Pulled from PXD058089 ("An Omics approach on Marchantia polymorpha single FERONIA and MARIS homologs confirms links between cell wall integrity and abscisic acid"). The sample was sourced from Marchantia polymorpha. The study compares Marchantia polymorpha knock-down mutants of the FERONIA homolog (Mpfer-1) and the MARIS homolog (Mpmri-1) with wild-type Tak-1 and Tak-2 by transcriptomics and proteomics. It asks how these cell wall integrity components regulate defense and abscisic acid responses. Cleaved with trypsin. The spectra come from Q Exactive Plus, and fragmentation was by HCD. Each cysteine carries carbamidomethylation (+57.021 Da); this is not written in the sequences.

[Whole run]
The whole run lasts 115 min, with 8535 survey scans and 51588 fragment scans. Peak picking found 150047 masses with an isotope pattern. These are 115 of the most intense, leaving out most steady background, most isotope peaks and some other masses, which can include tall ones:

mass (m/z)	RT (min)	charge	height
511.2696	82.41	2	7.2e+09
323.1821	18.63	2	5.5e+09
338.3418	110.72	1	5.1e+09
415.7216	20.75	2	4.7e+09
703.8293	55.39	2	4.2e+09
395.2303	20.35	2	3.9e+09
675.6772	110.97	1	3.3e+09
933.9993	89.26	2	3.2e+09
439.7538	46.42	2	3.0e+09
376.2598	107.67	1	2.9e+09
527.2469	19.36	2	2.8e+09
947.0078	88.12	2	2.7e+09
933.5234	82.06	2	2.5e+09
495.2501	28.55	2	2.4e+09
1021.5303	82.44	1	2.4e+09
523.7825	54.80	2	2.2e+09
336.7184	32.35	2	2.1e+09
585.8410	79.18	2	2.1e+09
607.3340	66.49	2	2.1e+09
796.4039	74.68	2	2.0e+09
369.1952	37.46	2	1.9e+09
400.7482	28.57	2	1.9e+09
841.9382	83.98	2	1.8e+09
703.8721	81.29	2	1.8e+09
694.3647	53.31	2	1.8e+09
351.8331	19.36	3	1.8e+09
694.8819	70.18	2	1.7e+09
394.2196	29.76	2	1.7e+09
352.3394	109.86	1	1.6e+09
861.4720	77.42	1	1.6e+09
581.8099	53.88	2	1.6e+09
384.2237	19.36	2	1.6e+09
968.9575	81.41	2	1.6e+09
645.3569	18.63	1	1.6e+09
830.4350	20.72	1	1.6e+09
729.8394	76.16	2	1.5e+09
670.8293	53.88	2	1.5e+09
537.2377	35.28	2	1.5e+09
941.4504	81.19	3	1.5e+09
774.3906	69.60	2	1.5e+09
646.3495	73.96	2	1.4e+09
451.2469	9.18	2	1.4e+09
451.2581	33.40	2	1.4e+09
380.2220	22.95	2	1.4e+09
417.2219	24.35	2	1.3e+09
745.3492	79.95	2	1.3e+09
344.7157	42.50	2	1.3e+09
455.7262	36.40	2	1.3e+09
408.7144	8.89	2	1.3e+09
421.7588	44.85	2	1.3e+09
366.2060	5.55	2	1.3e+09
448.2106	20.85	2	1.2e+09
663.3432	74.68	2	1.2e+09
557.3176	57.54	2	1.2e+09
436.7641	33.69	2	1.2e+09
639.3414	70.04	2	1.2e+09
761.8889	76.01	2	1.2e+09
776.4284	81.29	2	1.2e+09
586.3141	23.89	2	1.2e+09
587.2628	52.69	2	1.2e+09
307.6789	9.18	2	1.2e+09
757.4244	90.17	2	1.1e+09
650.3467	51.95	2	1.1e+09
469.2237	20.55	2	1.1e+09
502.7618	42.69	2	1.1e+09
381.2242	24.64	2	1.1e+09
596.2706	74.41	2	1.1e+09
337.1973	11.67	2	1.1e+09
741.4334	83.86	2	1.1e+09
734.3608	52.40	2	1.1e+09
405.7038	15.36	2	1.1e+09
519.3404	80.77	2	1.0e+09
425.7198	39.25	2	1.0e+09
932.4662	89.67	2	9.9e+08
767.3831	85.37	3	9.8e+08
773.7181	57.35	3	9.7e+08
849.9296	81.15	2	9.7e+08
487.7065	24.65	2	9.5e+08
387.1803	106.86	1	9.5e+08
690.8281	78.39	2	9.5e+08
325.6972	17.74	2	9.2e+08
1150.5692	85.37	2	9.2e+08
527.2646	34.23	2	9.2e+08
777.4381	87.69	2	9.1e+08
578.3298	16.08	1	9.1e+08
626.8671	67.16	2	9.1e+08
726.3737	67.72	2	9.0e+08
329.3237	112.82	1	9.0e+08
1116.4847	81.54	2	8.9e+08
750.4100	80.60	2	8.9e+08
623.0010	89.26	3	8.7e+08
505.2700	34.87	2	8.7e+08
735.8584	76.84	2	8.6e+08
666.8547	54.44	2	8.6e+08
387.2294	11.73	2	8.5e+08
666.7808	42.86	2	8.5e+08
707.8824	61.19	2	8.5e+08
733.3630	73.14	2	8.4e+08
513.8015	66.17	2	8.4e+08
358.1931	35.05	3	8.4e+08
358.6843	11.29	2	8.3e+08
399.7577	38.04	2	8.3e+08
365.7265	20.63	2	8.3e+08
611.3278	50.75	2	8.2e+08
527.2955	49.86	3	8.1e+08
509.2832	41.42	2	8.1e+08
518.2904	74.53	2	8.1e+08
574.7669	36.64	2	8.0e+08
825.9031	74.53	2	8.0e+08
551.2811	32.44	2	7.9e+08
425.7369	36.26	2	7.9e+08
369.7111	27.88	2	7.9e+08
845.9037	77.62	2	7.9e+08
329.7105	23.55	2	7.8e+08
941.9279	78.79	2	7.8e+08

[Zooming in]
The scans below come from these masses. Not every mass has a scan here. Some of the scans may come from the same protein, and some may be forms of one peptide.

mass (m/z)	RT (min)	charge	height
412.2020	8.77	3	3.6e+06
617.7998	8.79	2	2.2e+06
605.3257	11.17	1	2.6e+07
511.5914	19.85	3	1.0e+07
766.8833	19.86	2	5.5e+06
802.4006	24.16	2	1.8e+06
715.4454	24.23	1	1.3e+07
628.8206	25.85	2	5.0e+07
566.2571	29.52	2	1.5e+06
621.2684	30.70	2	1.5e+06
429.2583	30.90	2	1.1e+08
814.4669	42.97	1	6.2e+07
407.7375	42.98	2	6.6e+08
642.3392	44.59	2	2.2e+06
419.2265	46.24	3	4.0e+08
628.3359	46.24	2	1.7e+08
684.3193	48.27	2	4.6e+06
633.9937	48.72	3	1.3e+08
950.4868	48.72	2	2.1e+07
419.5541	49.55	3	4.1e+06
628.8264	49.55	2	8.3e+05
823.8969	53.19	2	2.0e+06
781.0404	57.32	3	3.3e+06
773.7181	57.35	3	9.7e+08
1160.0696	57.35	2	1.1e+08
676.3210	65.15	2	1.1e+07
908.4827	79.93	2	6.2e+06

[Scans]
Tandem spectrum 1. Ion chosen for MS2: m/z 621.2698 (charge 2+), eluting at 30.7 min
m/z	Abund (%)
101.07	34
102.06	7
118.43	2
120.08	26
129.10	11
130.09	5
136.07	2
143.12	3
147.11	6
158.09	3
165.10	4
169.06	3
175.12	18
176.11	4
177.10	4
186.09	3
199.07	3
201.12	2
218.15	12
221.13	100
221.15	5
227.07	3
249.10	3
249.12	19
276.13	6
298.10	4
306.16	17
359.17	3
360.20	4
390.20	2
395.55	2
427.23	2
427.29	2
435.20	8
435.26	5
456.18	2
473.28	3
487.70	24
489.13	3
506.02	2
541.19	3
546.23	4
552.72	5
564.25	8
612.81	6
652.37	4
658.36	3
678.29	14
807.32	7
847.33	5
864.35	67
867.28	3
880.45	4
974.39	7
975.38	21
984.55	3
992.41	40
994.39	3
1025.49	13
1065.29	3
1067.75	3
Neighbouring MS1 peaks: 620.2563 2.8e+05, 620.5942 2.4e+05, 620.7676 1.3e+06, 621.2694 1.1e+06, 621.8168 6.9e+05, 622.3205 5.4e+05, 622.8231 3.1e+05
Leading candidate: TFQGENEEMR with an M+1 precursor - 0.99
Assignments:
m/z 175.12: y1 +R
m/z 306.16: y2 +M
m/z 435.20: y3 +E
m/z 564.25: y4 +E
m/z 678.29: y5 +N
m/z 807.32: y6 +E
m/z 864.35: y7 +G
m/z 992.41: y8 +Q
m/z 249.12: b2 +TF
m/z 158.09: y1-NH3
m/z 847.33: y7-NH3
m/z 975.38: y8-NH3
m/z 487.70: y8-H2O++
m/z 359.17: b3-H2O
m/z 221.13: a2
m/z 186.09: int QG
m/z 276.13: int FQ
m/z 101.07: Imm-Q
m/z 102.06: Imm-E
m/z 120.08: Imm-F

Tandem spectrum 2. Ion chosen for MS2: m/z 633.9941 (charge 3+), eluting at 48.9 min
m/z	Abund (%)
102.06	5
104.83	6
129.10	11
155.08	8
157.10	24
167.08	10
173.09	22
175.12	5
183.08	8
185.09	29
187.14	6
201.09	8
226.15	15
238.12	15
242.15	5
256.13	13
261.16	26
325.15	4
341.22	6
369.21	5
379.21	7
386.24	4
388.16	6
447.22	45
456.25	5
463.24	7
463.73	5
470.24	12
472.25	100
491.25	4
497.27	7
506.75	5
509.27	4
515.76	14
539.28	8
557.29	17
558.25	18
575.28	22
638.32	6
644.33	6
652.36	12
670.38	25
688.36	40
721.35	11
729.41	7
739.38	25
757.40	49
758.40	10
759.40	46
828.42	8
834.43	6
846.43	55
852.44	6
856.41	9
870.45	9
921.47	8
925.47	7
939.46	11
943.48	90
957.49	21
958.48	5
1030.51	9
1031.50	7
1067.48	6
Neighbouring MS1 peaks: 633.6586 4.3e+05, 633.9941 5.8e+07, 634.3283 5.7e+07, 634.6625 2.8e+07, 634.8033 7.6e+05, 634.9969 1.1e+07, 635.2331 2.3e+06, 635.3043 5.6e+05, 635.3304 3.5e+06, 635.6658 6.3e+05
Leading candidate: EAPKTETLSPSALQGEGGK - 0.99
Assignments:
m/z 261.16: y3 +GGK
m/z 447.22: y5 +GE
m/z 575.28: y6 +Q
m/z 688.36: y7 +L
m/z 759.40: y8 +A
m/z 846.43: y9 +S
m/z 943.48: y10 +P
m/z 472.25: y10++
m/z 1030.51: y11 +S
m/z 515.76: y11++
m/z 201.09: b2 +EA
m/z 870.45: b8
m/z 957.49: b9 +S
m/z 129.10: y1-H2O
m/z 558.25: y6-NH3
m/z 828.42: y9-H2O
m/z 925.47: y10-H2O
m/z 463.24: y10-H2O++
m/z 463.73: y10-NH3++
m/z 506.75: y11-H2O++
m/z 183.08: b2-H2O
m/z 509.27: b5-H2O
m/z 638.32: b6-H2O
m/z 852.44: b8-H2O
m/z 470.24: b9-H2O++
m/z 102.06: a1
m/z 173.09: a2
m/z 157.10: int SP-CO
m/z 167.08: int SP-H2O
m/z 185.09: int SP
m/z 226.15: int PK
m/z 238.12: int PSA-H2O
m/z 242.15: int LQ
m/z 256.13: int PSA
m/z 456.25: int PKTE
m/z 497.27: int PSALQ
m/z 670.38: int PKTETL

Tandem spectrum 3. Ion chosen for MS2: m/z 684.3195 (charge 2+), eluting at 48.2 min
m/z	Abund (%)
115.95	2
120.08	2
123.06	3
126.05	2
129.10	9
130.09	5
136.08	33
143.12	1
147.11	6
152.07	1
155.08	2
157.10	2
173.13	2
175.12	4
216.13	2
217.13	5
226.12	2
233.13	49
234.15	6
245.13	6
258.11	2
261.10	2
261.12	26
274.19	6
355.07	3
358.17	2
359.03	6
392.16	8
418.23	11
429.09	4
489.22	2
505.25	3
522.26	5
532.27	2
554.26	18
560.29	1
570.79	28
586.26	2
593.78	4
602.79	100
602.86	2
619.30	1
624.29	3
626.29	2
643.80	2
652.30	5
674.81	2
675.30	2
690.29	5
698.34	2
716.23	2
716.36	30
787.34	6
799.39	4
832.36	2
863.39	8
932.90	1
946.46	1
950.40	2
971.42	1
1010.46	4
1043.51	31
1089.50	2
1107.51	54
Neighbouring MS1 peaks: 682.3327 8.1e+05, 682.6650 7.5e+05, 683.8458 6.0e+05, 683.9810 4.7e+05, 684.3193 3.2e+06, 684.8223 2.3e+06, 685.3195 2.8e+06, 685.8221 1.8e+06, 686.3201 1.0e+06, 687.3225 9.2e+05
Leading candidate: YPPFM[+15.9949]PSNPSSK - 0.99
Assignments:
m/z 147.11: y1 +K
m/z 234.15: y2 +S
m/z 418.23: y4 +PS
m/z 532.27: y5 +N
m/z 619.30: y6 +S
m/z 716.36: y7 +P
m/z 863.39: y8 +M[+15.9949]
m/z 1010.46: y9 +F
m/z 1107.51: y10 +P
m/z 554.26: y10++
m/z 602.79: y11++ +P
m/z 261.12: b2 +YP
m/z 358.17: b3 +P
m/z 505.25: b4 +F
m/z 129.10: y1-H2O
m/z 130.09: y1-NH3
m/z 216.13: y2-H2O
m/z 698.34: y7-H2O
m/z 799.39: y8-CH4SO
m/z 946.46: y9-CH4SO
m/z 1043.51: y10-CH4SO
m/z 1089.50: y10-H2O
m/z 522.26: y10-CH4SO++
m/z 570.79: y11-CH4SO++
m/z 593.78: y11-H2O++
m/z 233.13: a2
m/z 217.13: int PF-CO
m/z 245.13: int PF
m/z 392.16: int PFM[+15.9949]
m/z 489.22: int PPFM[+15.9949]
m/z 586.26: int PPFM[+15.9949]P
m/z 690.29: int PFM[+15.9949]PSN
m/z 120.08: Imm-F
m/z 136.08: Imm-Y

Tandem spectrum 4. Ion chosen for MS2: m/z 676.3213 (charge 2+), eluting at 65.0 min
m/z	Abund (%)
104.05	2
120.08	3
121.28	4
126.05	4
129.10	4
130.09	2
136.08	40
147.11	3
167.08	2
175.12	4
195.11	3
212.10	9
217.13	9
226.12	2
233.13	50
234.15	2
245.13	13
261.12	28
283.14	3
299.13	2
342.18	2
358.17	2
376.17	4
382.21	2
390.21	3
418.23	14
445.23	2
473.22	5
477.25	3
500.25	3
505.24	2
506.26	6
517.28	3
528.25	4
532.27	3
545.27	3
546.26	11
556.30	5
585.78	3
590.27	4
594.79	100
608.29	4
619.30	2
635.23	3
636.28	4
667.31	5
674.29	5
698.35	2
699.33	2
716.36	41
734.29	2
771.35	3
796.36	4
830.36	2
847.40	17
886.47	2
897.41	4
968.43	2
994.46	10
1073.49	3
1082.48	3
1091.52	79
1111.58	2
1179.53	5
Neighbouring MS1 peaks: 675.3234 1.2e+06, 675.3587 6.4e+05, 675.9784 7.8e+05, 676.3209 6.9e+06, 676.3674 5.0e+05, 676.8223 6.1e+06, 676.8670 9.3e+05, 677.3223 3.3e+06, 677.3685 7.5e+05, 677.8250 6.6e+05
Against scan 3, this peptide measures about 16.00 Da lighter. Shared peaks include that scan's b3, b4, y1, y2, y4, y5, y6 and y7. Shifted by that mass, divided by the ion's charge: that scan's y8 to 847.40, y9 to 994.46, y10 to 1091.52, y10++ to 546.26, y11++ to 594.79.
Leading candidate: YPPFMPSNPSSK - 0.99
Assignments:
m/z 147.11: y1 +K
m/z 234.15: y2 +S
m/z 418.23: y4 +PS
m/z 532.27: y5 +N
m/z 619.30: y6 +S
m/z 716.36: y7 +P
m/z 847.40: y8 +M
m/z 994.46: y9 +F
m/z 1091.52: y10 +P
m/z 546.26: y10++
m/z 594.79: y11++ +P
m/z 261.12: b2 +YP
m/z 358.17: b3 +P
m/z 505.24: b4 +F
m/z 636.28: b5 +M
m/z 129.10: y1-H2O
m/z 130.09: y1-NH3
m/z 698.35: y7-H2O
m/z 699.33: y7-NH3
m/z 585.78: y11-H2O++
m/z 233.13: a2
m/z 477.25: a4
m/z 608.29: a5
m/z 667.31: precursor-H2O++
m/z 195.11: int PP
m/z 212.10: int NP
m/z 217.13: int PF-CO
m/z 245.13: int PF
m/z 299.13: int PSN
m/z 342.18: int PPF
m/z 376.17: int PFM
m/z 473.22: int PPFM
m/z 674.29: int PFMPSN
m/z 104.05: Imm-M
m/z 120.08: Imm-F
m/z 136.08: Imm-Y

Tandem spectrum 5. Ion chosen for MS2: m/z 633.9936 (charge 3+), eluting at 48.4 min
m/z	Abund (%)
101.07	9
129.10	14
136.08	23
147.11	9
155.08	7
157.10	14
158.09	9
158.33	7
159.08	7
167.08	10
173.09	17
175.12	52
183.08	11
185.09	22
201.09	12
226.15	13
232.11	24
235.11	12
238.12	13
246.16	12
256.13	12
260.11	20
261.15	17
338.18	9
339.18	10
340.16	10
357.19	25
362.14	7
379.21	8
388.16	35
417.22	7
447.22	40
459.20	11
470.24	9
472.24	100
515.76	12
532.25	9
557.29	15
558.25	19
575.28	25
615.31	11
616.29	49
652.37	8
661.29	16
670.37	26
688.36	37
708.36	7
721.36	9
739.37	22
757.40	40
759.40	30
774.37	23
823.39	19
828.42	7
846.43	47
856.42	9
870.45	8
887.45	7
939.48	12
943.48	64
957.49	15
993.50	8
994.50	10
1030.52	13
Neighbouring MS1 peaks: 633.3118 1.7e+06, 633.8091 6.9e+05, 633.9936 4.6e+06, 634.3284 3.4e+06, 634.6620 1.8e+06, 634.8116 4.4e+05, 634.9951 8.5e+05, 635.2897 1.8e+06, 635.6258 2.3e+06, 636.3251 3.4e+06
Same precursor as scan 2. The peaks in common include scan 2's y6, y7, y8, y9, y10, y10++, y11 and y11++.
Leading candidate: EAPKTETLSPSALQGEGGK - 0.99
Assignments:
m/z 147.11: y1 +K
m/z 261.15: y3 +GG
m/z 447.22: y5 +GE
m/z 575.28: y6 +Q
m/z 688.36: y7 +L
m/z 759.40: y8 +A
m/z 846.43: y9 +S
m/z 943.48: y10 +P
m/z 472.24: y10++
m/z 1030.52: y11 +S
m/z 515.76: y11++
m/z 201.09: b2 +EA
m/z 870.45: b8
m/z 957.49: b9 +S
m/z 129.10: y1-H2O
m/z 558.25: y6-NH3
m/z 828.42: y9-H2O
m/z 183.08: b2-H2O
m/z 939.48: b9-H2O
m/z 470.24: b9-H2O++
m/z 173.09: a2
m/z 157.10: int SP-CO
m/z 159.08: int SA
m/z 167.08: int SP-H2O
m/z 185.09: int SP
m/z 226.15: int PK
m/z 238.12: int PSA-H2O
m/z 256.13: int PSA
m/z 670.37: int PKTETL
m/z 101.07: Imm-Q

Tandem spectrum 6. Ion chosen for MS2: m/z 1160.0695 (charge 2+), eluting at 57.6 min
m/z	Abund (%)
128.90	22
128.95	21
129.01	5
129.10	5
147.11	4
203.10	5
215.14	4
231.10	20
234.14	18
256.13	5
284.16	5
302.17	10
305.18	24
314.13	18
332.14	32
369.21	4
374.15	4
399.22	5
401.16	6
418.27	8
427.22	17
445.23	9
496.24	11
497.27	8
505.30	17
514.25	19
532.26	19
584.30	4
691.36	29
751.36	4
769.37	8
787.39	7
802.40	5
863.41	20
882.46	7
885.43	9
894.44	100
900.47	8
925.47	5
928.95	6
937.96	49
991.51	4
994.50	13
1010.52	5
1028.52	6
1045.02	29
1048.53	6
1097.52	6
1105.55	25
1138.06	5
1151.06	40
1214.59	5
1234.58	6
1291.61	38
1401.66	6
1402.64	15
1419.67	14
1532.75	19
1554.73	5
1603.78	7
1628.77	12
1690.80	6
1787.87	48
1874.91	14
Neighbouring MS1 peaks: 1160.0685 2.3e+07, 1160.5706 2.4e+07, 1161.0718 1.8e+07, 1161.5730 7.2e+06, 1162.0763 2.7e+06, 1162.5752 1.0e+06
Leading candidate: TETLSPSALQGEGGKGDGESLASK - 0.99
Assignments:
m/z 147.11: y1 +K
m/z 234.14: y2 +S
m/z 305.18: y3 +A
m/z 418.27: y4 +L
m/z 505.30: y5 +S
m/z 691.36: y7 +GE
m/z 863.41: y9 +GD
m/z 991.51: y10 +K
m/z 1048.53: y11 +G
m/z 1105.55: y12 +G
m/z 1234.58: y13 +E
m/z 1291.61: y14 +G
m/z 1419.67: y15 +Q
m/z 1532.75: y16 +L
m/z 1603.78: y17 +A
m/z 802.40: y17++
m/z 1787.87: y19 +PS
m/z 894.44: y19++
m/z 1874.91: y20 +S
m/z 937.96: y20++
m/z 994.50: y21++ +L
m/z 1045.02: y22++ +T
m/z 231.10: b2 +TE
m/z 332.14: b3 +T
m/z 445.23: b4 +L
m/z 532.26: b5 +S
m/z 900.47: b9
m/z 1028.52: b10 +Q
m/z 1214.59: b12 +GE
m/z 1628.77: b17
m/z 1401.66: y15-H2O
m/z 1402.64: y15-NH3
m/z 885.43: y19-H2O++
m/z 928.95: y20-H2O++
m/z 314.13: b3-H2O
m/z 427.22: b4-H2O
m/z 514.25: b5-H2O
m/z 769.37: b8-H2O
m/z 882.46: b9-H2O
m/z 1010.52: b10-H2O
m/z 203.10: a2
m/z 1151.06: precursor-H2O++
m/z 215.14: int TL
m/z 256.13: int PSA
m/z 284.16: int TLS-H2O
m/z 302.17: int TLS
m/z 369.21: int PSAL
m/z 399.22: int TLSP
m/z 497.27: int PSALQ

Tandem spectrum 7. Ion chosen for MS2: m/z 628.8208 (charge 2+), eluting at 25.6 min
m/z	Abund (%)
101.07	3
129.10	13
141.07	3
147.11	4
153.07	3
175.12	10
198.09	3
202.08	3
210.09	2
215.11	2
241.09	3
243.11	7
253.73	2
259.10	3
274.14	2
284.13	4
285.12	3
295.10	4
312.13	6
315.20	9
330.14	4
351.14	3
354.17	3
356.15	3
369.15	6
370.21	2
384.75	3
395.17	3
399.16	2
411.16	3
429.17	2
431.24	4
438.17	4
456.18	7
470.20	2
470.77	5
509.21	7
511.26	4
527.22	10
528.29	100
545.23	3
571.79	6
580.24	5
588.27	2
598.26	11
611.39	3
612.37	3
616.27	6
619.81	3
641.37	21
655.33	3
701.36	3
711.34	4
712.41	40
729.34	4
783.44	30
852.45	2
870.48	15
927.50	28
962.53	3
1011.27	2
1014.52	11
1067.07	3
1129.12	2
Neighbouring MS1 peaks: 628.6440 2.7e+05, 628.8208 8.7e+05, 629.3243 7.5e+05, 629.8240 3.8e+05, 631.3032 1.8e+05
Leading candidate: AGGGSGSAAIPANAR - 0.99
Assignments:
m/z 175.12: y1 +R
m/z 431.24: y4 +ANA
m/z 528.29: y5 +P
m/z 641.37: y6 +I
m/z 712.41: y7 +A
m/z 783.44: y8 +A
m/z 870.48: y9 +S
m/z 927.50: y10 +G
m/z 1014.52: y11 +S
m/z 243.11: b4
m/z 330.14: b5 +S
m/z 545.23: b8 +GSA
m/z 616.27: b9 +A
m/z 729.34: b10 +I
m/z 511.26: y5-NH3
m/z 312.13: b5-H2O
m/z 369.15: b6-H2O
m/z 456.18: b7-H2O
m/z 527.22: b8-H2O
m/z 598.26: b9-H2O
m/z 711.34: b10-H2O
m/z 101.07: a2
m/z 215.11: a4
m/z 588.27: a9
m/z 701.36: a10
m/z 619.81: precursor-H2O++
m/z 202.08: int GGS
m/z 259.10: int GGGS
m/z 354.17: int PANA

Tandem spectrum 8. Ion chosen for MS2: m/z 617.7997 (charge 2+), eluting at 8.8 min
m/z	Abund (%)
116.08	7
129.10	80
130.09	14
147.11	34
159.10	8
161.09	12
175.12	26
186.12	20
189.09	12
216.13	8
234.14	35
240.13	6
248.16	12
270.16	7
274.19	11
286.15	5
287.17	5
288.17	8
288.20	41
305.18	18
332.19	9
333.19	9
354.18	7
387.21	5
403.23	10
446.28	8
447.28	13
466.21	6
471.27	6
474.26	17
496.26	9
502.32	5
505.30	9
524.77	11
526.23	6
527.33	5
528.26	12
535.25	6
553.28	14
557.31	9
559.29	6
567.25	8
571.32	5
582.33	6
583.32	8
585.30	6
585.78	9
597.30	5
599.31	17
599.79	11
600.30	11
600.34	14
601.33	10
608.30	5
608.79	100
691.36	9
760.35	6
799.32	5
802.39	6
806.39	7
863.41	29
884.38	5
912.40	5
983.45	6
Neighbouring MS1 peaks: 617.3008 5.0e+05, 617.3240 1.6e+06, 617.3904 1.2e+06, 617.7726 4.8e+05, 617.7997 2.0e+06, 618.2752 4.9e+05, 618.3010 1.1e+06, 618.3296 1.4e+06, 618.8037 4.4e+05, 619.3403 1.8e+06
Compared with scan 6, the neutral mass is about 1084.54 Da lighter. Shared peaks include that scan's y1, y2, y3, y5, y7 and y9.
Leading candidate: EGGKGDGESLASK - 0.99
Assignments:
m/z 147.11: y1 +K
m/z 234.14: y2 +S
m/z 305.18: y3 +A
m/z 505.30: y5 +SL
m/z 691.36: y7 +GE
m/z 806.39: y8 +D
m/z 863.41: y9 +G
m/z 496.26: y10++ +K
m/z 524.77: y11++ +G
m/z 553.28: y12++ +G
m/z 129.10: y1-H2O
m/z 130.09: y1-NH3
m/z 216.13: y2-H2O
m/z 287.17: y3-H2O
m/z 354.18: b4-H2O
m/z 799.32: b9-H2O
m/z 912.40: b10-H2O
m/z 983.45: b11-H2O
m/z 608.79: precursor-H2O++

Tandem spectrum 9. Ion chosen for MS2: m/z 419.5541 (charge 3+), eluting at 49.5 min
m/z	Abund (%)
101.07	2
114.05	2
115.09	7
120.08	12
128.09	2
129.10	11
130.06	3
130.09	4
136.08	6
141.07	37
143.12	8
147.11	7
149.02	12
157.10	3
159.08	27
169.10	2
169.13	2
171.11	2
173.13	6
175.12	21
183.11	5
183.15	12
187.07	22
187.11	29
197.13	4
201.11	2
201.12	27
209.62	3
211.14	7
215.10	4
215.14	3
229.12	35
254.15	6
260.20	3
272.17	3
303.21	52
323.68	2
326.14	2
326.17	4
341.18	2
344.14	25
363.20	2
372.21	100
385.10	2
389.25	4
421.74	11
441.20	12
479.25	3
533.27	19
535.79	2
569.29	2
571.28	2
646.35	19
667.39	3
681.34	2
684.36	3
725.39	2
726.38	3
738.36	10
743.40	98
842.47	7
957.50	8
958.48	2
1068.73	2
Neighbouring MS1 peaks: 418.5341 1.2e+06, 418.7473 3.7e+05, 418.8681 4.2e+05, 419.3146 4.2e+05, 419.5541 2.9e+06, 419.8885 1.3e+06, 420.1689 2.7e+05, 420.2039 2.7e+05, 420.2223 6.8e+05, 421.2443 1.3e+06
Leading candidate: ADLN[+0.9840]VPLDDKR - 0.99
Assignments:
m/z 175.12: y1 +R
m/z 303.21: y2 +K
m/z 209.62: y3++ +D
m/z 533.27: y4 +D
m/z 646.35: y5 +L
m/z 323.68: y5++
m/z 743.40: y6 +P
m/z 372.21: y6++
m/z 842.47: y7 +V
m/z 421.74: y7++
m/z 957.50: y8 +N[+0.9840]
m/z 479.25: y8++
m/z 535.79: y9++ +L
m/z 187.07: b2 +AD
m/z 725.39: y6-H2O
m/z 726.38: y6-NH3
m/z 363.20: y6-H2O++
m/z 159.08: a2
m/z 169.13: int VP-CO
m/z 183.15: int PL-CO
m/z 187.11: int N[+0.9840]V-CO
m/z 197.13: int VP
m/z 201.12: int DL-CO
m/z 211.14: int PL
m/z 215.10: int N[+0.9840]V
m/z 229.12: int DL
m/z 326.17: int PLD
m/z 344.14: int DLN[+0.9840]
m/z 441.20: int PLDD
m/z 569.29: int PLDDK

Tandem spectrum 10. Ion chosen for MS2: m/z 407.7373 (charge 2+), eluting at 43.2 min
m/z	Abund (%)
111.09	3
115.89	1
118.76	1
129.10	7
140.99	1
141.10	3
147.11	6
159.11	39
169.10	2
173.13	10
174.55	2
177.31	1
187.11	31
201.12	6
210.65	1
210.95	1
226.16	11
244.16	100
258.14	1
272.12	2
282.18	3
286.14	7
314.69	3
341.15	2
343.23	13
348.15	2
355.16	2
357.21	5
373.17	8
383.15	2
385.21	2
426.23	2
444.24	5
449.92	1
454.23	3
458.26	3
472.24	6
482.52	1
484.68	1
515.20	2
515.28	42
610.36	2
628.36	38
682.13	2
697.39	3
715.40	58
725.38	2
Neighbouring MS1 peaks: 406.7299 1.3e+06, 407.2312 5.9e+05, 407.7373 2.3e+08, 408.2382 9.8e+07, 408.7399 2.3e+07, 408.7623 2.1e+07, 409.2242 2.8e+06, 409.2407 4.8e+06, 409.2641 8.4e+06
Leading candidate: VSIGDVPK - 0.99
Assignments:
m/z 147.11: y1 +K
m/z 244.16: y2 +P
m/z 343.23: y3 +V
m/z 458.26: y4 +D
m/z 515.28: y5 +G
m/z 258.14: y5++
m/z 628.36: y6 +I
m/z 314.69: y6++
m/z 715.40: y7 +S
m/z 187.11: b2 +VS
m/z 357.21: b4 +IG
m/z 472.24: b5 +D
m/z 129.10: y1-H2O
m/z 226.16: y2-H2O
m/z 610.36: y6-H2O
m/z 697.39: y7-H2O
m/z 169.10: b2-H2O
m/z 282.18: b3-H2O
m/z 454.23: b5-H2O
m/z 159.11: a2
m/z 444.24: a5
m/z 173.13: int SI-CO
m/z 201.12: int SI
m/z 272.12: int GDV
m/z 286.14: int IGD
m/z 373.17: int SIGD
m/z 385.21: int IGDV

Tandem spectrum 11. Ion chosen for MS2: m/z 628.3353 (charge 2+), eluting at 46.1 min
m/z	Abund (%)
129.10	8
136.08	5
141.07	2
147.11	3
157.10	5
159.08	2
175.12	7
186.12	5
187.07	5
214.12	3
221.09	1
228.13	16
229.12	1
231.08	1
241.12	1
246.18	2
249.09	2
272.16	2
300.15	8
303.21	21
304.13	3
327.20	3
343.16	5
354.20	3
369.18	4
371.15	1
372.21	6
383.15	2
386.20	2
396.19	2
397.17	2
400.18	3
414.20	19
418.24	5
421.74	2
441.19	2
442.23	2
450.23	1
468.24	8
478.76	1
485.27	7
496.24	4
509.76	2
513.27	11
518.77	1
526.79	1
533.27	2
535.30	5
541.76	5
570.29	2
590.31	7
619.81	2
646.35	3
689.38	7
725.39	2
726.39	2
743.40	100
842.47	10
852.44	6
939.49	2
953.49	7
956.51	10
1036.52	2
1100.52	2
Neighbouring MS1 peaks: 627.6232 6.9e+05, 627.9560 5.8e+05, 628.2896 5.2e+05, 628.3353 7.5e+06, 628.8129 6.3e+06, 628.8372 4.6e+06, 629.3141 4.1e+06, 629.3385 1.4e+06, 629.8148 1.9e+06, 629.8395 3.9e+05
Compared with scan 9, the neutral mass is about 0.98 Da lighter. Recurring here: that scan's y1, y2, y4, y5, y6, y6++, y7 and y7++. Moved by the same mass, divided by the ion's charge: scan 9's y8 to 956.51, y8++ to 478.76, y9++ to 535.30.
Leading candidate: ADLNVPLDDKR - 0.99
Assignments:
m/z 175.12: y1 +R
m/z 303.21: y2 +K
m/z 418.24: y3 +D
m/z 533.27: y4 +D
m/z 646.35: y5 +L
m/z 743.40: y6 +P
m/z 372.21: y6++
m/z 842.47: y7 +V
m/z 421.74: y7++
m/z 956.51: y8 +N
m/z 478.76: y8++
m/z 535.30: y9++ +L
m/z 187.07: b2 +AD
m/z 300.15: b3 +L
m/z 414.20: b4 +N
m/z 513.27: b5 +V
m/z 725.39: y6-H2O
m/z 939.49: y8-NH3
m/z 526.79: y9-NH3++
m/z 396.19: b4-H2O
m/z 397.17: b4-NH3
m/z 496.24: b5-NH3
m/z 159.08: a2
m/z 272.16: a3
m/z 386.20: a4
m/z 485.27: a5
m/z 619.81: precursor-NH3++
m/z 186.12: int NV-CO
m/z 214.12: int NV
m/z 228.13: int LN
m/z 229.12: int DL
m/z 327.20: int LNV
m/z 343.16: int DLN
m/z 441.19: int PLDD
m/z 442.23: int DLNV
Further peaks fit a co-eluting peptide: GVM[+15.9949]TYVSQEVK (2+, m/z 628.81): y1 147.11, b2 157.10, y2 246.18, b3 304.13, y5 590.31, y6 689.38, y7 852.44, y8 953.49, y9 1100.52

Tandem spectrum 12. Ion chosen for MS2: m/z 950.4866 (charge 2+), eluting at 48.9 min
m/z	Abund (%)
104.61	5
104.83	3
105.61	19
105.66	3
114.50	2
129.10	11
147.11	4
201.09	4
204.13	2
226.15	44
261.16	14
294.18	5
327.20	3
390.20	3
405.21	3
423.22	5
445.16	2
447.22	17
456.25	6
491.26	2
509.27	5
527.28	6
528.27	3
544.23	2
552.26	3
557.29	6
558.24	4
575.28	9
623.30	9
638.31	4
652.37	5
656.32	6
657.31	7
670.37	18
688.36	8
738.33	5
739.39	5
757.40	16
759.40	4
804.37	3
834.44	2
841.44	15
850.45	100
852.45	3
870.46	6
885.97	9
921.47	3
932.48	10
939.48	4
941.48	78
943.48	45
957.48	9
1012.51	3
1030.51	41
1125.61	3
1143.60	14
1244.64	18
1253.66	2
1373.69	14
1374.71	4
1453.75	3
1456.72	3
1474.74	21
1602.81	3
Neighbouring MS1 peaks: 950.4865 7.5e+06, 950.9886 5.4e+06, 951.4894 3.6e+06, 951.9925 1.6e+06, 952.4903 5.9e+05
Same neutral mass as scan 5, in a different charge state. Shared peaks include scan 5's y1, y3, y5, y6, y7, y8, y10 and y11.
Leading candidate: EAPKTETLSPSALQGEGGK - 0.99
Assignments:
m/z 147.11: y1 +K
m/z 204.13: y2 +G
m/z 261.16: y3 +G
m/z 390.20: y4 +E
m/z 447.22: y5 +G
m/z 575.28: y6 +Q
m/z 688.36: y7 +L
m/z 759.40: y8 +A
m/z 943.48: y10 +PS
m/z 1030.51: y11 +S
m/z 1143.60: y12 +L
m/z 1244.64: y13 +T
m/z 1373.69: y14 +E
m/z 1474.74: y15 +T
m/z 850.45: y17++ +PK
m/z 885.97: y18++ +A
m/z 201.09: b2 +EA
m/z 527.28: b5 +PKT
m/z 656.32: b6 +E
m/z 870.46: b8 +TL
m/z 957.48: b9 +S
m/z 1453.75: b14
m/z 129.10: y1-H2O
m/z 1012.51: y11-H2O
m/z 1456.72: y15-H2O
m/z 841.44: y17-H2O++
m/z 509.27: b5-H2O
m/z 638.31: b6-H2O
m/z 852.45: b8-H2O
m/z 939.48: b9-H2O
m/z 941.48: precursor-H2O++
m/z 226.15: int PK
m/z 327.20: int PKT
m/z 456.25: int PKTE
m/z 557.29: int PKTET
m/z 670.37: int PKTETL

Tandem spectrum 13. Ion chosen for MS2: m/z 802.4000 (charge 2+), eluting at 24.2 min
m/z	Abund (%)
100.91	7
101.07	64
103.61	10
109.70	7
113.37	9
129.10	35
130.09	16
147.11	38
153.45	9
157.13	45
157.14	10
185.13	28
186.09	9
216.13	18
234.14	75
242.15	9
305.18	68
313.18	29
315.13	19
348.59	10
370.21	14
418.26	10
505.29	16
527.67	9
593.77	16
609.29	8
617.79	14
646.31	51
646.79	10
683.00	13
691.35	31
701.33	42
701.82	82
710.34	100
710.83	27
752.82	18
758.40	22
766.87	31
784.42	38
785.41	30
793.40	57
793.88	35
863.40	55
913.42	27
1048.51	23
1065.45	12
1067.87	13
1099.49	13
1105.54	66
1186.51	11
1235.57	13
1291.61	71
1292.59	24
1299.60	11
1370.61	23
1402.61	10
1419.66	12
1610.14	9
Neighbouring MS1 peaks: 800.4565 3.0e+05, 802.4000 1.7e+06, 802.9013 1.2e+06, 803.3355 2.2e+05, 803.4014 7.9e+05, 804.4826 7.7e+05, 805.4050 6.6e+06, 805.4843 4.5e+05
Against scan 8, the neutral mass is about 369.20 Da heavier. The peaks in common include that scan's y1, y2, y3, y5, y7 and y9.
Leading candidate: ALQGEGGKGDGESLASK - 0.99
Assignments:
m/z 147.11: y1 +K
m/z 234.14: y2 +S
m/z 305.18: y3 +A
m/z 418.26: y4 +L
m/z 505.29: y5 +S
m/z 691.35: y7 +GE
m/z 863.40: y9 +GD
m/z 1048.51: y11 +GK
m/z 1105.54: y12 +G
m/z 617.79: y13++ +E
m/z 1291.61: y14 +G
m/z 646.31: y14++
m/z 1419.66: y15 +Q
m/z 710.34: y15++
m/z 766.87: y16++ +L
m/z 185.13: b2 +AL
m/z 313.18: b3 +Q
m/z 370.21: b4 +G
m/z 913.42: b10
m/z 1099.49: b12 +GE
m/z 1186.51: b13 +S
m/z 593.77: b13++
m/z 1299.60: b14 +L
m/z 129.10: y1-H2O
m/z 130.09: y1-NH3
m/z 216.13: y2-H2O
m/z 609.29: y13-NH3++
m/z 1402.61: y15-NH3
m/z 701.33: y15-H2O++
m/z 701.82: y15-NH3++
m/z 157.13: a2
m/z 793.40: precursor-H2O++
m/z 793.88: precursor-NH3++
m/z 186.09: int QG
m/z 242.15: int LQ
m/z 315.13: int QGE
m/z 101.07: Imm-Q

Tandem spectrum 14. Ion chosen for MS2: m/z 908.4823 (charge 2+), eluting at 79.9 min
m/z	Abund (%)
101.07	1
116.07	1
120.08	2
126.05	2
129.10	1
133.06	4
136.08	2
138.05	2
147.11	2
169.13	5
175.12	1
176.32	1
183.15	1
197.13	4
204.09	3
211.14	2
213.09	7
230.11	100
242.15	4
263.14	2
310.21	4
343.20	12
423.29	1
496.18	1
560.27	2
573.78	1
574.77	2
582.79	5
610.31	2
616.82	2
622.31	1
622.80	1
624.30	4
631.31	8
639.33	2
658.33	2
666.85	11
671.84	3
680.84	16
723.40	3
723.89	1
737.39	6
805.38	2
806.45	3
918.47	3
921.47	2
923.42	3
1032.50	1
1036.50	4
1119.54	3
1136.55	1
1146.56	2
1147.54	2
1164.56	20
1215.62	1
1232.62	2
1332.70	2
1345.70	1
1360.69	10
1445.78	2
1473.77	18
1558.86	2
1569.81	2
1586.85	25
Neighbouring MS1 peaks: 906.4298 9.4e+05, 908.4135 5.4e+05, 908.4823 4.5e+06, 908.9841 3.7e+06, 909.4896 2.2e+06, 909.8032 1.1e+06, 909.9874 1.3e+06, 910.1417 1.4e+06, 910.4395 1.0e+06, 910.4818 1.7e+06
Leading candidate: LQSLNIHDDQPVIIPN - 0.99
Assignments:
m/z 133.06: y1 +N
m/z 230.11: y2 +P
m/z 343.20: y3 +I
m/z 242.15: b2 +LQ
m/z 806.45: b7
m/z 921.47: b8 +D
m/z 1036.50: b9 +D
m/z 1164.56: b10 +Q
m/z 582.79: b10++
m/z 631.31: b11++ +P
m/z 1360.69: b12 +V
m/z 680.84: b12++
m/z 1473.77: b13 +I
m/z 737.39: b13++
m/z 1586.85: b14 +I
m/z 213.09: y2-NH3
m/z 1146.56: b10-H2O
m/z 1147.54: b10-NH3
m/z 573.78: b10-H2O++
m/z 622.31: b11-H2O++
m/z 622.80: b11-NH3++
m/z 671.84: b12-H2O++
m/z 1569.81: b14-NH3
m/z 1445.78: a13
m/z 1558.86: a14
m/z 169.13: int PV-CO
m/z 183.15: int IP-CO
m/z 197.13: int PV
m/z 211.14: int IP
m/z 310.21: int PVI
m/z 423.29: int PVII
m/z 496.18: int HDDQ
m/z 101.07: Imm-Q

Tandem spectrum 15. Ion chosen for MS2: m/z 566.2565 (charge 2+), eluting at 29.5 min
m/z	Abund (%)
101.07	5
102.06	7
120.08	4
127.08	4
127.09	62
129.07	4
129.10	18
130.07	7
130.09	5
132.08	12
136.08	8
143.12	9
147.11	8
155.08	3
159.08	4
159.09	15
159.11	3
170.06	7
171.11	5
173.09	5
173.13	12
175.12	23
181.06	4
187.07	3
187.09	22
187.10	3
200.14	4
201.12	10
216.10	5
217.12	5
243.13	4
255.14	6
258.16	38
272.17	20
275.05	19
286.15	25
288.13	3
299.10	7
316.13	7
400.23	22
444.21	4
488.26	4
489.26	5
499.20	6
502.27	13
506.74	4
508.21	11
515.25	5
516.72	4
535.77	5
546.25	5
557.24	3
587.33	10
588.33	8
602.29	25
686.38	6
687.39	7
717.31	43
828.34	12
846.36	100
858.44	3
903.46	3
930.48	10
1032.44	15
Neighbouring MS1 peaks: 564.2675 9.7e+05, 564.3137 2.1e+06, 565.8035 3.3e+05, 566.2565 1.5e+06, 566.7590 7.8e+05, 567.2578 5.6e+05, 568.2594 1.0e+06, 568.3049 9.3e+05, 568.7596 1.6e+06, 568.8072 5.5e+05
Leading candidate: VWEDSDQPR - 0.99
Assignments:
m/z 175.12: y1 +R
m/z 272.17: y2 +P
m/z 400.23: y3 +Q
m/z 515.25: y4 +D
m/z 602.29: y5 +S
m/z 717.31: y6 +D
m/z 846.36: y7 +E
m/z 1032.44: y8 +W
m/z 516.72: y8++
m/z 286.15: b2 +VW
m/z 255.14: y2-NH3
m/z 828.34: y7-H2O
m/z 508.21: y8-NH3++
m/z 258.16: a2
m/z 288.13: int WE-CO
m/z 316.13: int WE
m/z 101.07: Imm-Q
m/z 102.06: Imm-E
m/z 159.09: Imm-W

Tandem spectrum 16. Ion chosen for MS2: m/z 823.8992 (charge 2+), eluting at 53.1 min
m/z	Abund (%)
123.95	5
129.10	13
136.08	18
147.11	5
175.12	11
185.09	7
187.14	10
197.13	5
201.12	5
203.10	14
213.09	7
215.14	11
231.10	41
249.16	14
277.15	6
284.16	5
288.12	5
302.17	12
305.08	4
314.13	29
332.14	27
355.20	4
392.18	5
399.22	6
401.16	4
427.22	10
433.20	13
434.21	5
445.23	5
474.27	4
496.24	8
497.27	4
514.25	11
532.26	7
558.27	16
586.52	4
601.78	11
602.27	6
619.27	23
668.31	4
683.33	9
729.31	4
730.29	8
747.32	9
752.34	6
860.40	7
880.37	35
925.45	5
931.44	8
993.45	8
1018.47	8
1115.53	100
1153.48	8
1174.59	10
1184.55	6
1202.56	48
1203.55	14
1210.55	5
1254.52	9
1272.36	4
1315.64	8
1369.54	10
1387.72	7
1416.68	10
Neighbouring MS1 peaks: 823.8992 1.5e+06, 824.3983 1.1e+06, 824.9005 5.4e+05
Relative to scan 6, the neutral mass is about 672.34 Da lighter. Recurring here: scan 6's b2, b3, b4 and b5. Shifted by that mass: that scan's y12 to 433.20 (y5 here), y14 to 619.27 (y7 here), y15 to 747.32 (y8 here), y16 to 860.40 (y9 here), y17 to 931.44 (y10 here).
Leading candidate: TETLSPSALQGEGGKGD - 0.99
Assignments:
m/z 433.20: y5
m/z 619.27: y7 +GE
m/z 747.32: y8 +Q
m/z 860.40: y9 +L
m/z 931.44: y10 +A
m/z 1018.47: y11 +S
m/z 1115.53: y12 +P
m/z 558.27: y12++
m/z 1202.56: y13 +S
m/z 601.78: y13++
m/z 1315.64: y14 +L
m/z 1416.68: y15 +T
m/z 231.10: b2 +TE
m/z 332.14: b3 +T
m/z 445.23: b4 +L
m/z 532.26: b5 +S
m/z 729.31: y8-H2O
m/z 730.29: y8-NH3
m/z 1184.55: y13-H2O
m/z 213.09: b2-H2O
m/z 314.13: b3-H2O
m/z 427.22: b4-H2O
m/z 514.25: b5-H2O
m/z 203.10: a2
m/z 185.09: int SP
m/z 187.14: int TL-CO
m/z 197.13: int TL-H2O
m/z 201.12: int LS
m/z 215.14: int TL
m/z 284.16: int TLS-H2O
m/z 302.17: int TLS
m/z 399.22: int TLSP
m/z 497.27: int PSALQ

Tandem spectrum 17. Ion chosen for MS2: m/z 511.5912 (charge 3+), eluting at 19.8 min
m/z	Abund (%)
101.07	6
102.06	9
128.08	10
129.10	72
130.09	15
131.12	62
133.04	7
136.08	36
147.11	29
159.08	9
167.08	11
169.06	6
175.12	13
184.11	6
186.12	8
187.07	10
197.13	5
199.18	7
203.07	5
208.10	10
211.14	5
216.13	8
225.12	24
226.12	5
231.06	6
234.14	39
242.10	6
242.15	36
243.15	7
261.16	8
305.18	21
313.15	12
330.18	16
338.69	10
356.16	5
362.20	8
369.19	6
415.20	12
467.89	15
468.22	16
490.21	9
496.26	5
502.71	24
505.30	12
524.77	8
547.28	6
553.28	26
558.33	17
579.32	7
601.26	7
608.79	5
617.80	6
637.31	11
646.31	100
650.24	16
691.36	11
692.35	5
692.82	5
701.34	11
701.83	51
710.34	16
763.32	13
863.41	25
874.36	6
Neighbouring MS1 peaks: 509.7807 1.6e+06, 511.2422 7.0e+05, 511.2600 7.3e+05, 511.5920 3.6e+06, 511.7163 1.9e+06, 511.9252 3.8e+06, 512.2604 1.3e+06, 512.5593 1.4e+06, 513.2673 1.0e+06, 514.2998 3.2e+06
Relative to scan 13, this peptide measures about 71.03 Da lighter. Shared peaks include scan 13's y2, y3, y5, y7, y9, y13++, y14++ and y15++. Shifted by that mass: scan 13's b3 to 242.15 (b2 here).
Leading candidate: LQGEGGKGDGESLASK - 0.99
Assignments:
m/z 147.11: y1 +K
m/z 234.14: y2 +S
m/z 305.18: y3 +A
m/z 505.30: y5 +SL
m/z 691.36: y7 +GE
m/z 863.41: y9 +GD
m/z 496.26: y10++ +K
m/z 524.77: y11++ +G
m/z 553.28: y12++ +G
m/z 617.80: y13++ +E
m/z 646.31: y14++ +G
m/z 710.34: y15++ +Q
m/z 242.15: b2 +LQ
m/z 129.10: y1-H2O
m/z 130.09: y1-NH3
m/z 216.13: y2-H2O
m/z 608.79: y13-H2O++
m/z 637.31: y14-H2O++
m/z 701.34: y15-H2O++
m/z 701.83: y15-NH3++
m/z 225.12: b2-NH3
m/z 159.08: int AS
m/z 169.06: int GE-H2O
m/z 186.12: int GK
m/z 187.07: int GE
m/z 243.15: int GGK
m/z 101.07: Imm-Q
m/z 102.06: Imm-E

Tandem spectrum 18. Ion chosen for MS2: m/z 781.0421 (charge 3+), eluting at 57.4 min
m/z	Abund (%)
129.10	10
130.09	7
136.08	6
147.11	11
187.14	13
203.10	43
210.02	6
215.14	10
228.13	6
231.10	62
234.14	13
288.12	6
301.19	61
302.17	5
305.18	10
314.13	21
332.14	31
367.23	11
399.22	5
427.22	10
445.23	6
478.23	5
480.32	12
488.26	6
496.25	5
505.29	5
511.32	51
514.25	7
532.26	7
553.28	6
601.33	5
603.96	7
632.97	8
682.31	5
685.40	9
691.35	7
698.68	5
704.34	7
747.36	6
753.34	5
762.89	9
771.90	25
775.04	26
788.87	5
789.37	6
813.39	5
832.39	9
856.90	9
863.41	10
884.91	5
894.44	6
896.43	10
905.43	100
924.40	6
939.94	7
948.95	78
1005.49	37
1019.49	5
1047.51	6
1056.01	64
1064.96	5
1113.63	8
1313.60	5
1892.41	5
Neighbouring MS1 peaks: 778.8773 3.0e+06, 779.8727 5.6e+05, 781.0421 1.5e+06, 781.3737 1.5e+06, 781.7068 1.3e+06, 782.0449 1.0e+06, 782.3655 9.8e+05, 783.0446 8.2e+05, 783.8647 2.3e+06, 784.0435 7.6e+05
Compared with scan 6, the neutral mass is about 21.98 Da heavier. Shared peaks include scan 6's b4, b5, y1, y2, y3, y5, y7 and y9. Moved by the same mass, divided by the ion's charge: scan 6's y14 to 1313.60, y17++ to 813.39, y19++ to 905.43, y20++ to 948.95, y21++ to 1005.49.
Leading candidate: TETLSPSALQGEGGKGDGESLASK + a sodium ion in place of a proton (+21.982 Da) (site open) - 0.90
Assignments:
m/z 147.11: y1 +K
m/z 234.14: y2 +S
m/z 305.18: y3 +A
m/z 505.29: y5 +SL
m/z 691.35: y7 +GE
m/z 863.41: y9 +GD
m/z 553.28: y12++ +GGK
m/z 1313.60: y14 +GE[+21.9819]
m/z 813.39: y17++ +ALQ
m/z 856.90: y18++ +S
m/z 905.43: y19++ +P
m/z 948.95: y20++ +S
m/z 1005.49: y21++ +L
m/z 1056.01: y22++ +T
m/z 704.34: y22+++
m/z 747.36: y23+++ +E
m/z 231.10: b2 +TE
m/z 332.14: b3 +T
m/z 445.23: b4 +L
m/z 532.26: b5 +S
m/z 129.10: y1-H2O
m/z 130.09: y1-NH3
m/z 896.43: y19-H2O++
m/z 939.94: y20-H2O++
m/z 1047.51: y22-NH3++
m/z 314.13: b3-H2O
m/z 427.22: b4-H2O
m/z 514.25: b5-H2O
m/z 203.10: a2
m/z 775.04: precursor-H2O+++
m/z 187.14: int TL-CO
m/z 215.14: int TL
m/z 302.17: int TLS
m/z 399.22: int TLSP

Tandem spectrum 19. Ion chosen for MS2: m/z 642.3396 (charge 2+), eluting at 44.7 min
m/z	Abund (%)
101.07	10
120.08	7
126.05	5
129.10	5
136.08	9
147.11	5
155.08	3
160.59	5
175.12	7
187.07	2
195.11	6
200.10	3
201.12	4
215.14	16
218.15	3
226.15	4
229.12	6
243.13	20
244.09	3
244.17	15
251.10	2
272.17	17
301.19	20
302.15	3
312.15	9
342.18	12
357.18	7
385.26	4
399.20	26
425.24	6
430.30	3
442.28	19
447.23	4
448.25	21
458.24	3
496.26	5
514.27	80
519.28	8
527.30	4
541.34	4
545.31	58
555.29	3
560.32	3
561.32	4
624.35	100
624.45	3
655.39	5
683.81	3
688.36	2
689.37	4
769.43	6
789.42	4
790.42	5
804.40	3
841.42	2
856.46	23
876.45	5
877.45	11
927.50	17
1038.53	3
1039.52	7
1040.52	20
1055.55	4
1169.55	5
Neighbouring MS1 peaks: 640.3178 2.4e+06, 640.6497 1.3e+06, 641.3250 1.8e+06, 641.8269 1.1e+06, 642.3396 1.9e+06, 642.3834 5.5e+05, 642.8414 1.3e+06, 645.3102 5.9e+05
Leading candidate: LDQASNNVGLPR - 0.99
Assignments:
m/z 175.12: y1 +R
m/z 272.17: y2 +P
m/z 385.26: y3 +L
m/z 442.28: y4 +G
m/z 541.34: y5 +V
m/z 655.39: y6 +N
m/z 769.43: y7 +N
m/z 856.46: y8 +S
m/z 927.50: y9 +A
m/z 1055.55: y10 +Q
m/z 229.12: b2 +LD
m/z 357.18: b3 +Q
m/z 1038.53: y10-NH3
m/z 519.28: y10-H2O++
m/z 201.12: a2
m/z 101.07: Imm-Q

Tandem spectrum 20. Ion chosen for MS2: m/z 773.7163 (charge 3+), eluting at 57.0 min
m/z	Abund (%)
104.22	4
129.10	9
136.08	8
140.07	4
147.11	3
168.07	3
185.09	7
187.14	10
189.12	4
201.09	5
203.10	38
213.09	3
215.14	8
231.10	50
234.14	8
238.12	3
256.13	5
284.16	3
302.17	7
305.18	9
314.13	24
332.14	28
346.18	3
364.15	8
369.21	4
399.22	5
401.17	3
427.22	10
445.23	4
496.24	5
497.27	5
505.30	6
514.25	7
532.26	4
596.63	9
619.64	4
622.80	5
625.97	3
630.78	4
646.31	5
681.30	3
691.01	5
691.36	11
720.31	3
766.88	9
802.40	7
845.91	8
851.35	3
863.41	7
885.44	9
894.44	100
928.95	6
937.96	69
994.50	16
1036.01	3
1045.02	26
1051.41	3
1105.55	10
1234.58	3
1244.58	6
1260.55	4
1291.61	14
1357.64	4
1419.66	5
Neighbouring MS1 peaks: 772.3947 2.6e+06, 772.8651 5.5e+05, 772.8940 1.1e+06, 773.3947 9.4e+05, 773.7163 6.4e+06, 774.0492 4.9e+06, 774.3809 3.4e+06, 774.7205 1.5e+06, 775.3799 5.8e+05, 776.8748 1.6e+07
Same neutral mass as scan 6, at another charge. Shared peaks include that scan's y12, y14, y15, y17++, y19++, y20++, y21++ and y22++.
Leading candidate: TETLSPSALQGEGGKGDGESLASK - 0.99
Assignments:
m/z 147.11: y1 +K
m/z 234.14: y2 +S
m/z 305.18: y3 +A
m/z 505.30: y5 +SL
m/z 691.36: y7 +GE
m/z 863.41: y9 +GD
m/z 1105.55: y12 +GGK
m/z 1291.61: y14 +GE
m/z 646.31: y14++
m/z 1419.66: y15 +Q
m/z 766.88: y16++ +L
m/z 802.40: y17++ +A
m/z 845.91: y18++ +S
m/z 894.44: y19++ +P
m/z 937.96: y20++ +S
m/z 994.50: y21++ +L
m/z 1045.02: y22++ +T
m/z 231.10: b2 +TE
m/z 332.14: b3 +T
m/z 445.23: b4 +L
m/z 532.26: b5 +S
m/z 129.10: y1-H2O
m/z 885.44: y19-H2O++
m/z 928.95: y20-H2O++
m/z 1036.01: y22-H2O++
m/z 213.09: b2-H2O
m/z 314.13: b3-H2O
m/z 427.22: b4-H2O
m/z 514.25: b5-H2O
m/z 203.10: a2
m/z 185.09: int SP
m/z 187.14: int TL-CO
m/z 215.14: int TL
m/z 238.12: int PSA-H2O
m/z 256.13: int PSA
m/z 284.16: int TLS-H2O
m/z 302.17: int TLS
m/z 369.21: int PSAL
m/z 399.22: int TLSP
m/z 497.27: int PSALQ

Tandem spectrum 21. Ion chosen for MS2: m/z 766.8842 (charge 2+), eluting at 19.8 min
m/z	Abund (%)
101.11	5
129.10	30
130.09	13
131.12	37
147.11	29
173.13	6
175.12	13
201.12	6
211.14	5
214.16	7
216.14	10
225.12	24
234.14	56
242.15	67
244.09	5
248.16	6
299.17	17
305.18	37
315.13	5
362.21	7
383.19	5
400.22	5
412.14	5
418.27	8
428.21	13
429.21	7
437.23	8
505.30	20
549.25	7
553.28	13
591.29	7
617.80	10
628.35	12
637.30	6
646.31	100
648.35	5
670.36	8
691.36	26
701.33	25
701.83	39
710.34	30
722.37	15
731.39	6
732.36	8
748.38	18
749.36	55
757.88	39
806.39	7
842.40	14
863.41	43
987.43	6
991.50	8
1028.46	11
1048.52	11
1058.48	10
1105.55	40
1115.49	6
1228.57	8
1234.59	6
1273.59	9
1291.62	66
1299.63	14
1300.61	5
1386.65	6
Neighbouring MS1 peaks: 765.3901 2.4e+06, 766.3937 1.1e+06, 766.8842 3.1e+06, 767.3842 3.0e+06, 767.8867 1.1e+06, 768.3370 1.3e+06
The same neutral mass as scan 17, in a different charge state and at about the same time. The peaks in common include scan 17's y3, y5, y7, y9, y12++, y13++, y14++ and y15++.
Leading candidate: LQGEGGKGDGESLASK - 0.99
Assignments:
m/z 147.11: y1 +K
m/z 234.14: y2 +S
m/z 305.18: y3 +A
m/z 418.27: y4 +L
m/z 505.30: y5 +S
m/z 691.36: y7 +GE
m/z 806.39: y8 +D
m/z 863.41: y9 +G
m/z 991.50: y10 +K
m/z 1048.52: y11 +G
m/z 1105.55: y12 +G
m/z 553.28: y12++
m/z 1234.59: y13 +E
m/z 617.80: y13++
m/z 1291.62: y14 +G
m/z 646.31: y14++
m/z 710.34: y15++ +Q
m/z 242.15: b2 +LQ
m/z 299.17: b3 +G
m/z 428.21: b4 +E
m/z 670.36: b7 +GGK
m/z 842.40: b9 +GD
m/z 1028.46: b11 +GE
m/z 1115.49: b12 +S
m/z 1228.57: b13 +L
m/z 1299.63: b14 +A
m/z 1386.65: b15 +S
m/z 129.10: y1-H2O
m/z 130.09: y1-NH3
m/z 216.14: y2-H2O
m/z 1273.59: y14-H2O
m/z 637.30: y14-H2O++
m/z 701.33: y15-H2O++
m/z 701.83: y15-NH3++
m/z 225.12: b2-NH3
m/z 549.25: b12-H2O++
m/z 214.16: a2
m/z 400.22: a4
m/z 757.88: precursor-H2O++
m/z 173.13: int SL-CO
m/z 201.12: int SL
m/z 244.09: int GEG
m/z 315.13: int QGE
m/z 101.11: Imm-K

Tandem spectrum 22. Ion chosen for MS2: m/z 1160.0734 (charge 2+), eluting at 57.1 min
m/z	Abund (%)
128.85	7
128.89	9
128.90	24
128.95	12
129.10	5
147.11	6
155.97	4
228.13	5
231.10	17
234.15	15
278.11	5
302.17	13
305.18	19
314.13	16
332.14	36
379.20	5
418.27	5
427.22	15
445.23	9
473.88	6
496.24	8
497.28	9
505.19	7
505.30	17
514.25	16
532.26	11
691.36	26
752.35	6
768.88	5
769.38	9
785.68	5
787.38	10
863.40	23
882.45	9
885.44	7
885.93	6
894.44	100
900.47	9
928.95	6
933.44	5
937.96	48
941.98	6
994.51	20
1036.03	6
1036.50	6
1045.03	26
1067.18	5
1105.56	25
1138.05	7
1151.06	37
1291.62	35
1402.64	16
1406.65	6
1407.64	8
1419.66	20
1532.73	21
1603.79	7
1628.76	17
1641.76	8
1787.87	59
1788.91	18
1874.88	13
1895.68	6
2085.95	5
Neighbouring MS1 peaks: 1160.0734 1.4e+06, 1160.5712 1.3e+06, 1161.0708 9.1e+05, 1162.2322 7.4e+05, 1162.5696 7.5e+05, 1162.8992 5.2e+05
The same neutral mass as scan 20, in a different charge state and at about the same time. Shared peaks include that scan's y9, y12, y14, y15, y19++, y20++, y21++ and y22++.
Leading candidate: TETLSPSALQGEGGKGDGESLASK - 0.99
Assignments:
m/z 147.11: y1 +K
m/z 234.15: y2 +S
m/z 305.18: y3 +A
m/z 418.27: y4 +L
m/z 505.30: y5 +S
m/z 691.36: y7 +GE
m/z 863.40: y9 +GD
m/z 1105.56: y12 +GGK
m/z 1291.62: y14 +GE
m/z 1419.66: y15 +Q
m/z 1532.73: y16 +L
m/z 1603.79: y17 +A
m/z 1787.87: y19 +PS
m/z 894.44: y19++
m/z 1874.88: y20 +S
m/z 937.96: y20++
m/z 994.51: y21++ +L
m/z 1045.03: y22++ +T
m/z 231.10: b2 +TE
m/z 332.14: b3 +T
m/z 445.23: b4 +L
m/z 532.26: b5 +S
m/z 787.38: b8 +PSA
m/z 900.47: b9 +L
m/z 1628.76: b17
m/z 2085.95: b22
m/z 129.10: y1-H2O
m/z 1402.64: y15-NH3
m/z 885.44: y19-H2O++
m/z 885.93: y19-NH3++
m/z 928.95: y20-H2O++
m/z 1036.03: y22-H2O++
m/z 1036.50: y22-NH3++
m/z 314.13: b3-H2O
m/z 427.22: b4-H2O
m/z 514.25: b5-H2O
m/z 769.38: b8-H2O
m/z 882.45: b9-H2O
m/z 1151.06: precursor-H2O++
m/z 302.17: int TLS

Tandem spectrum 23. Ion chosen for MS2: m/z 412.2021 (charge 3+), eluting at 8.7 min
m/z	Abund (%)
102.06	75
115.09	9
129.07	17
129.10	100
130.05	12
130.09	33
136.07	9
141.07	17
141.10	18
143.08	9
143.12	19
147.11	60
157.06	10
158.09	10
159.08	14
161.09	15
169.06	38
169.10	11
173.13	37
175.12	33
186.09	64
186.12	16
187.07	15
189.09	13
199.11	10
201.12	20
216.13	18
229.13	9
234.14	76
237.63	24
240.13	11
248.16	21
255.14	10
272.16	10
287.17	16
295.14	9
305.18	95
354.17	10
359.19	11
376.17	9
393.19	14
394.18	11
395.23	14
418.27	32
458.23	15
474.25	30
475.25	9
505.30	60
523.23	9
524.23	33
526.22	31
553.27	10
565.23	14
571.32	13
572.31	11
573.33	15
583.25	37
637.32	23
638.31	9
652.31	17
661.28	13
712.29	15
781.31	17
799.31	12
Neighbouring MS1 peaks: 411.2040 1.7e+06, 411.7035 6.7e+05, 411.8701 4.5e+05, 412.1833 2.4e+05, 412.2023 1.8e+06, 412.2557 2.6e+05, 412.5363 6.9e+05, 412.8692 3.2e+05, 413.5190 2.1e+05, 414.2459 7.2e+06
The same neutral mass as scan 8, at another charge and at about the same time. Shared peaks include scan 8's y1, y2, y3, y5 and y12++.
Leading candidate: EGGKGDGESLASK - 0.99
Assignments:
m/z 147.11: y1 +K
m/z 234.14: y2 +S
m/z 305.18: y3 +A
m/z 418.27: y4 +L
m/z 505.30: y5 +S
m/z 553.27: y12++
m/z 187.07: b2 +EG
m/z 129.10: y1-H2O
m/z 130.09: y1-NH3
m/z 216.13: y2-H2O
m/z 287.17: y3-H2O
m/z 201.12: y4-NH3++
m/z 169.06: b2-H2O
m/z 354.17: b4-H2O
m/z 526.22: b6-H2O
m/z 583.25: b7-H2O
m/z 712.29: b8-H2O
m/z 799.31: b9-H2O
m/z 102.06: a1
m/z 159.08: a2
m/z 186.12: int GK
m/z 272.16: int SLA
m/z 359.19: int SLAS

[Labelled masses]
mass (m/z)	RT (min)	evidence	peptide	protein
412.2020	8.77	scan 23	EGGKGDGESLASK	Phosphoglycerate kinase (A0A176VXE6)
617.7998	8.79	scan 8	EGGKGDGESLASK	Phosphoglycerate kinase (A0A176VXE6)
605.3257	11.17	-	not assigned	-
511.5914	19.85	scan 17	LQGEGGKGDGESLASK	Phosphoglycerate kinase (A0A176VXE6)
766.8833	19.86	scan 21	LQGEGGKGDGESLASK	Phosphoglycerate kinase (A0A176VXE6)
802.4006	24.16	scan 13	ALQGEGGKGDGESLASK	Phosphoglycerate kinase (A0A176VXE6)
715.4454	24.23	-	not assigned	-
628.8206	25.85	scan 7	AGGGSGSAAIPANAR	GBF-interacting protein 1 N-terminal domain-containing protein (A0A176WEL4)
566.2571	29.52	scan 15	VWEDSDQPR	protein-serine/threonine phosphatase (A0AAF6B786)
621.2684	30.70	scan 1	TFQGENEEMR with an M+1 precursor	protein-serine/threonine phosphatase (A0AAF6B786)
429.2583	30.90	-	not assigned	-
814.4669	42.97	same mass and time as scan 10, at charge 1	VSIGDVPK	Phosphoglycerate kinase (A0A176VXE6)
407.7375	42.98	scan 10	VSIGDVPK	Phosphoglycerate kinase (A0A176VXE6)
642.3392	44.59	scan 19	LDQASNNVGLPR	protein-serine/threonine phosphatase (A0AAF6B786)
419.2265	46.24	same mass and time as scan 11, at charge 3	ADLNVPLDDKR	Phosphoglycerate kinase (A0A176VXE6)
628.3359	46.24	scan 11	ADLNVPLDDKR	Phosphoglycerate kinase (A0A176VXE6)
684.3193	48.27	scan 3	YPPFM[+15.9949]PSNPSSK	GBF-interacting protein 1 N-terminal domain-containing protein (A0A176WEL4)
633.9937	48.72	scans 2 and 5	EAPKTETLSPSALQGEGGK	Phosphoglycerate kinase (A0A176VXE6)
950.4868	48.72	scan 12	EAPKTETLSPSALQGEGGK	Phosphoglycerate kinase (A0A176VXE6)
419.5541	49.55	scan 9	ADLN[+0.9840]VPLDDKR	Phosphoglycerate kinase (A0A176VXE6)
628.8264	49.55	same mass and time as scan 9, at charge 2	ADLN[+0.9840]VPLDDKR	Phosphoglycerate kinase (A0A176VXE6)
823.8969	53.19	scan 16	TETLSPSALQGEGGKGD	Phosphoglycerate kinase (A0A176VXE6)
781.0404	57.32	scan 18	TETLSPSALQGEGGKGDGESLASK and a sodium ion in place of a proton (+21.982 Da), position not fixed by the fragments	Phosphoglycerate kinase (A0A176VXE6)
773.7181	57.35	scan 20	TETLSPSALQGEGGKGDGESLASK	Phosphoglycerate kinase (A0A176VXE6)
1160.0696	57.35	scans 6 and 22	TETLSPSALQGEGGKGDGESLASK	Phosphoglycerate kinase (A0A176VXE6)
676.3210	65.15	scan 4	YPPFMPSNPSSK	GBF-interacting protein 1 N-terminal domain-containing protein (A0A176WEL4)
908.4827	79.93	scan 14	LQSLNIHDDQPVIIPN	GBF-interacting protein 1 N-terminal domain-containing protein (A0A176WEL4)

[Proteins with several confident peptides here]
- Scans 1, 15 and 19: 3 peptides of protein-serine/threonine phosphatase (Mp_4g06900, A0AAF6B786). These scans cover residues 353-361 and 465-486 of its 986 residues.
- Scans 2, 5, 6, 8, 9, 10, 11, 12, 13, 16, 17, 18, 20, 21, 22 and 23: 8 peptides of Phosphoglycerate kinase (AXG93_1543s1030, A0A176VXE6). These scans cover residues 68-95, 101-108 and 120-130 of its 502 residues.
- Scans 3, 4, 7 and 14: 3 peptides of GBF-interacting protein 1 N-terminal domain-containing protein (AXG93_3415s1270, A0A176WEL4). These scans cover residues 6-20, 471-486 and 663-674 of its 975 residues.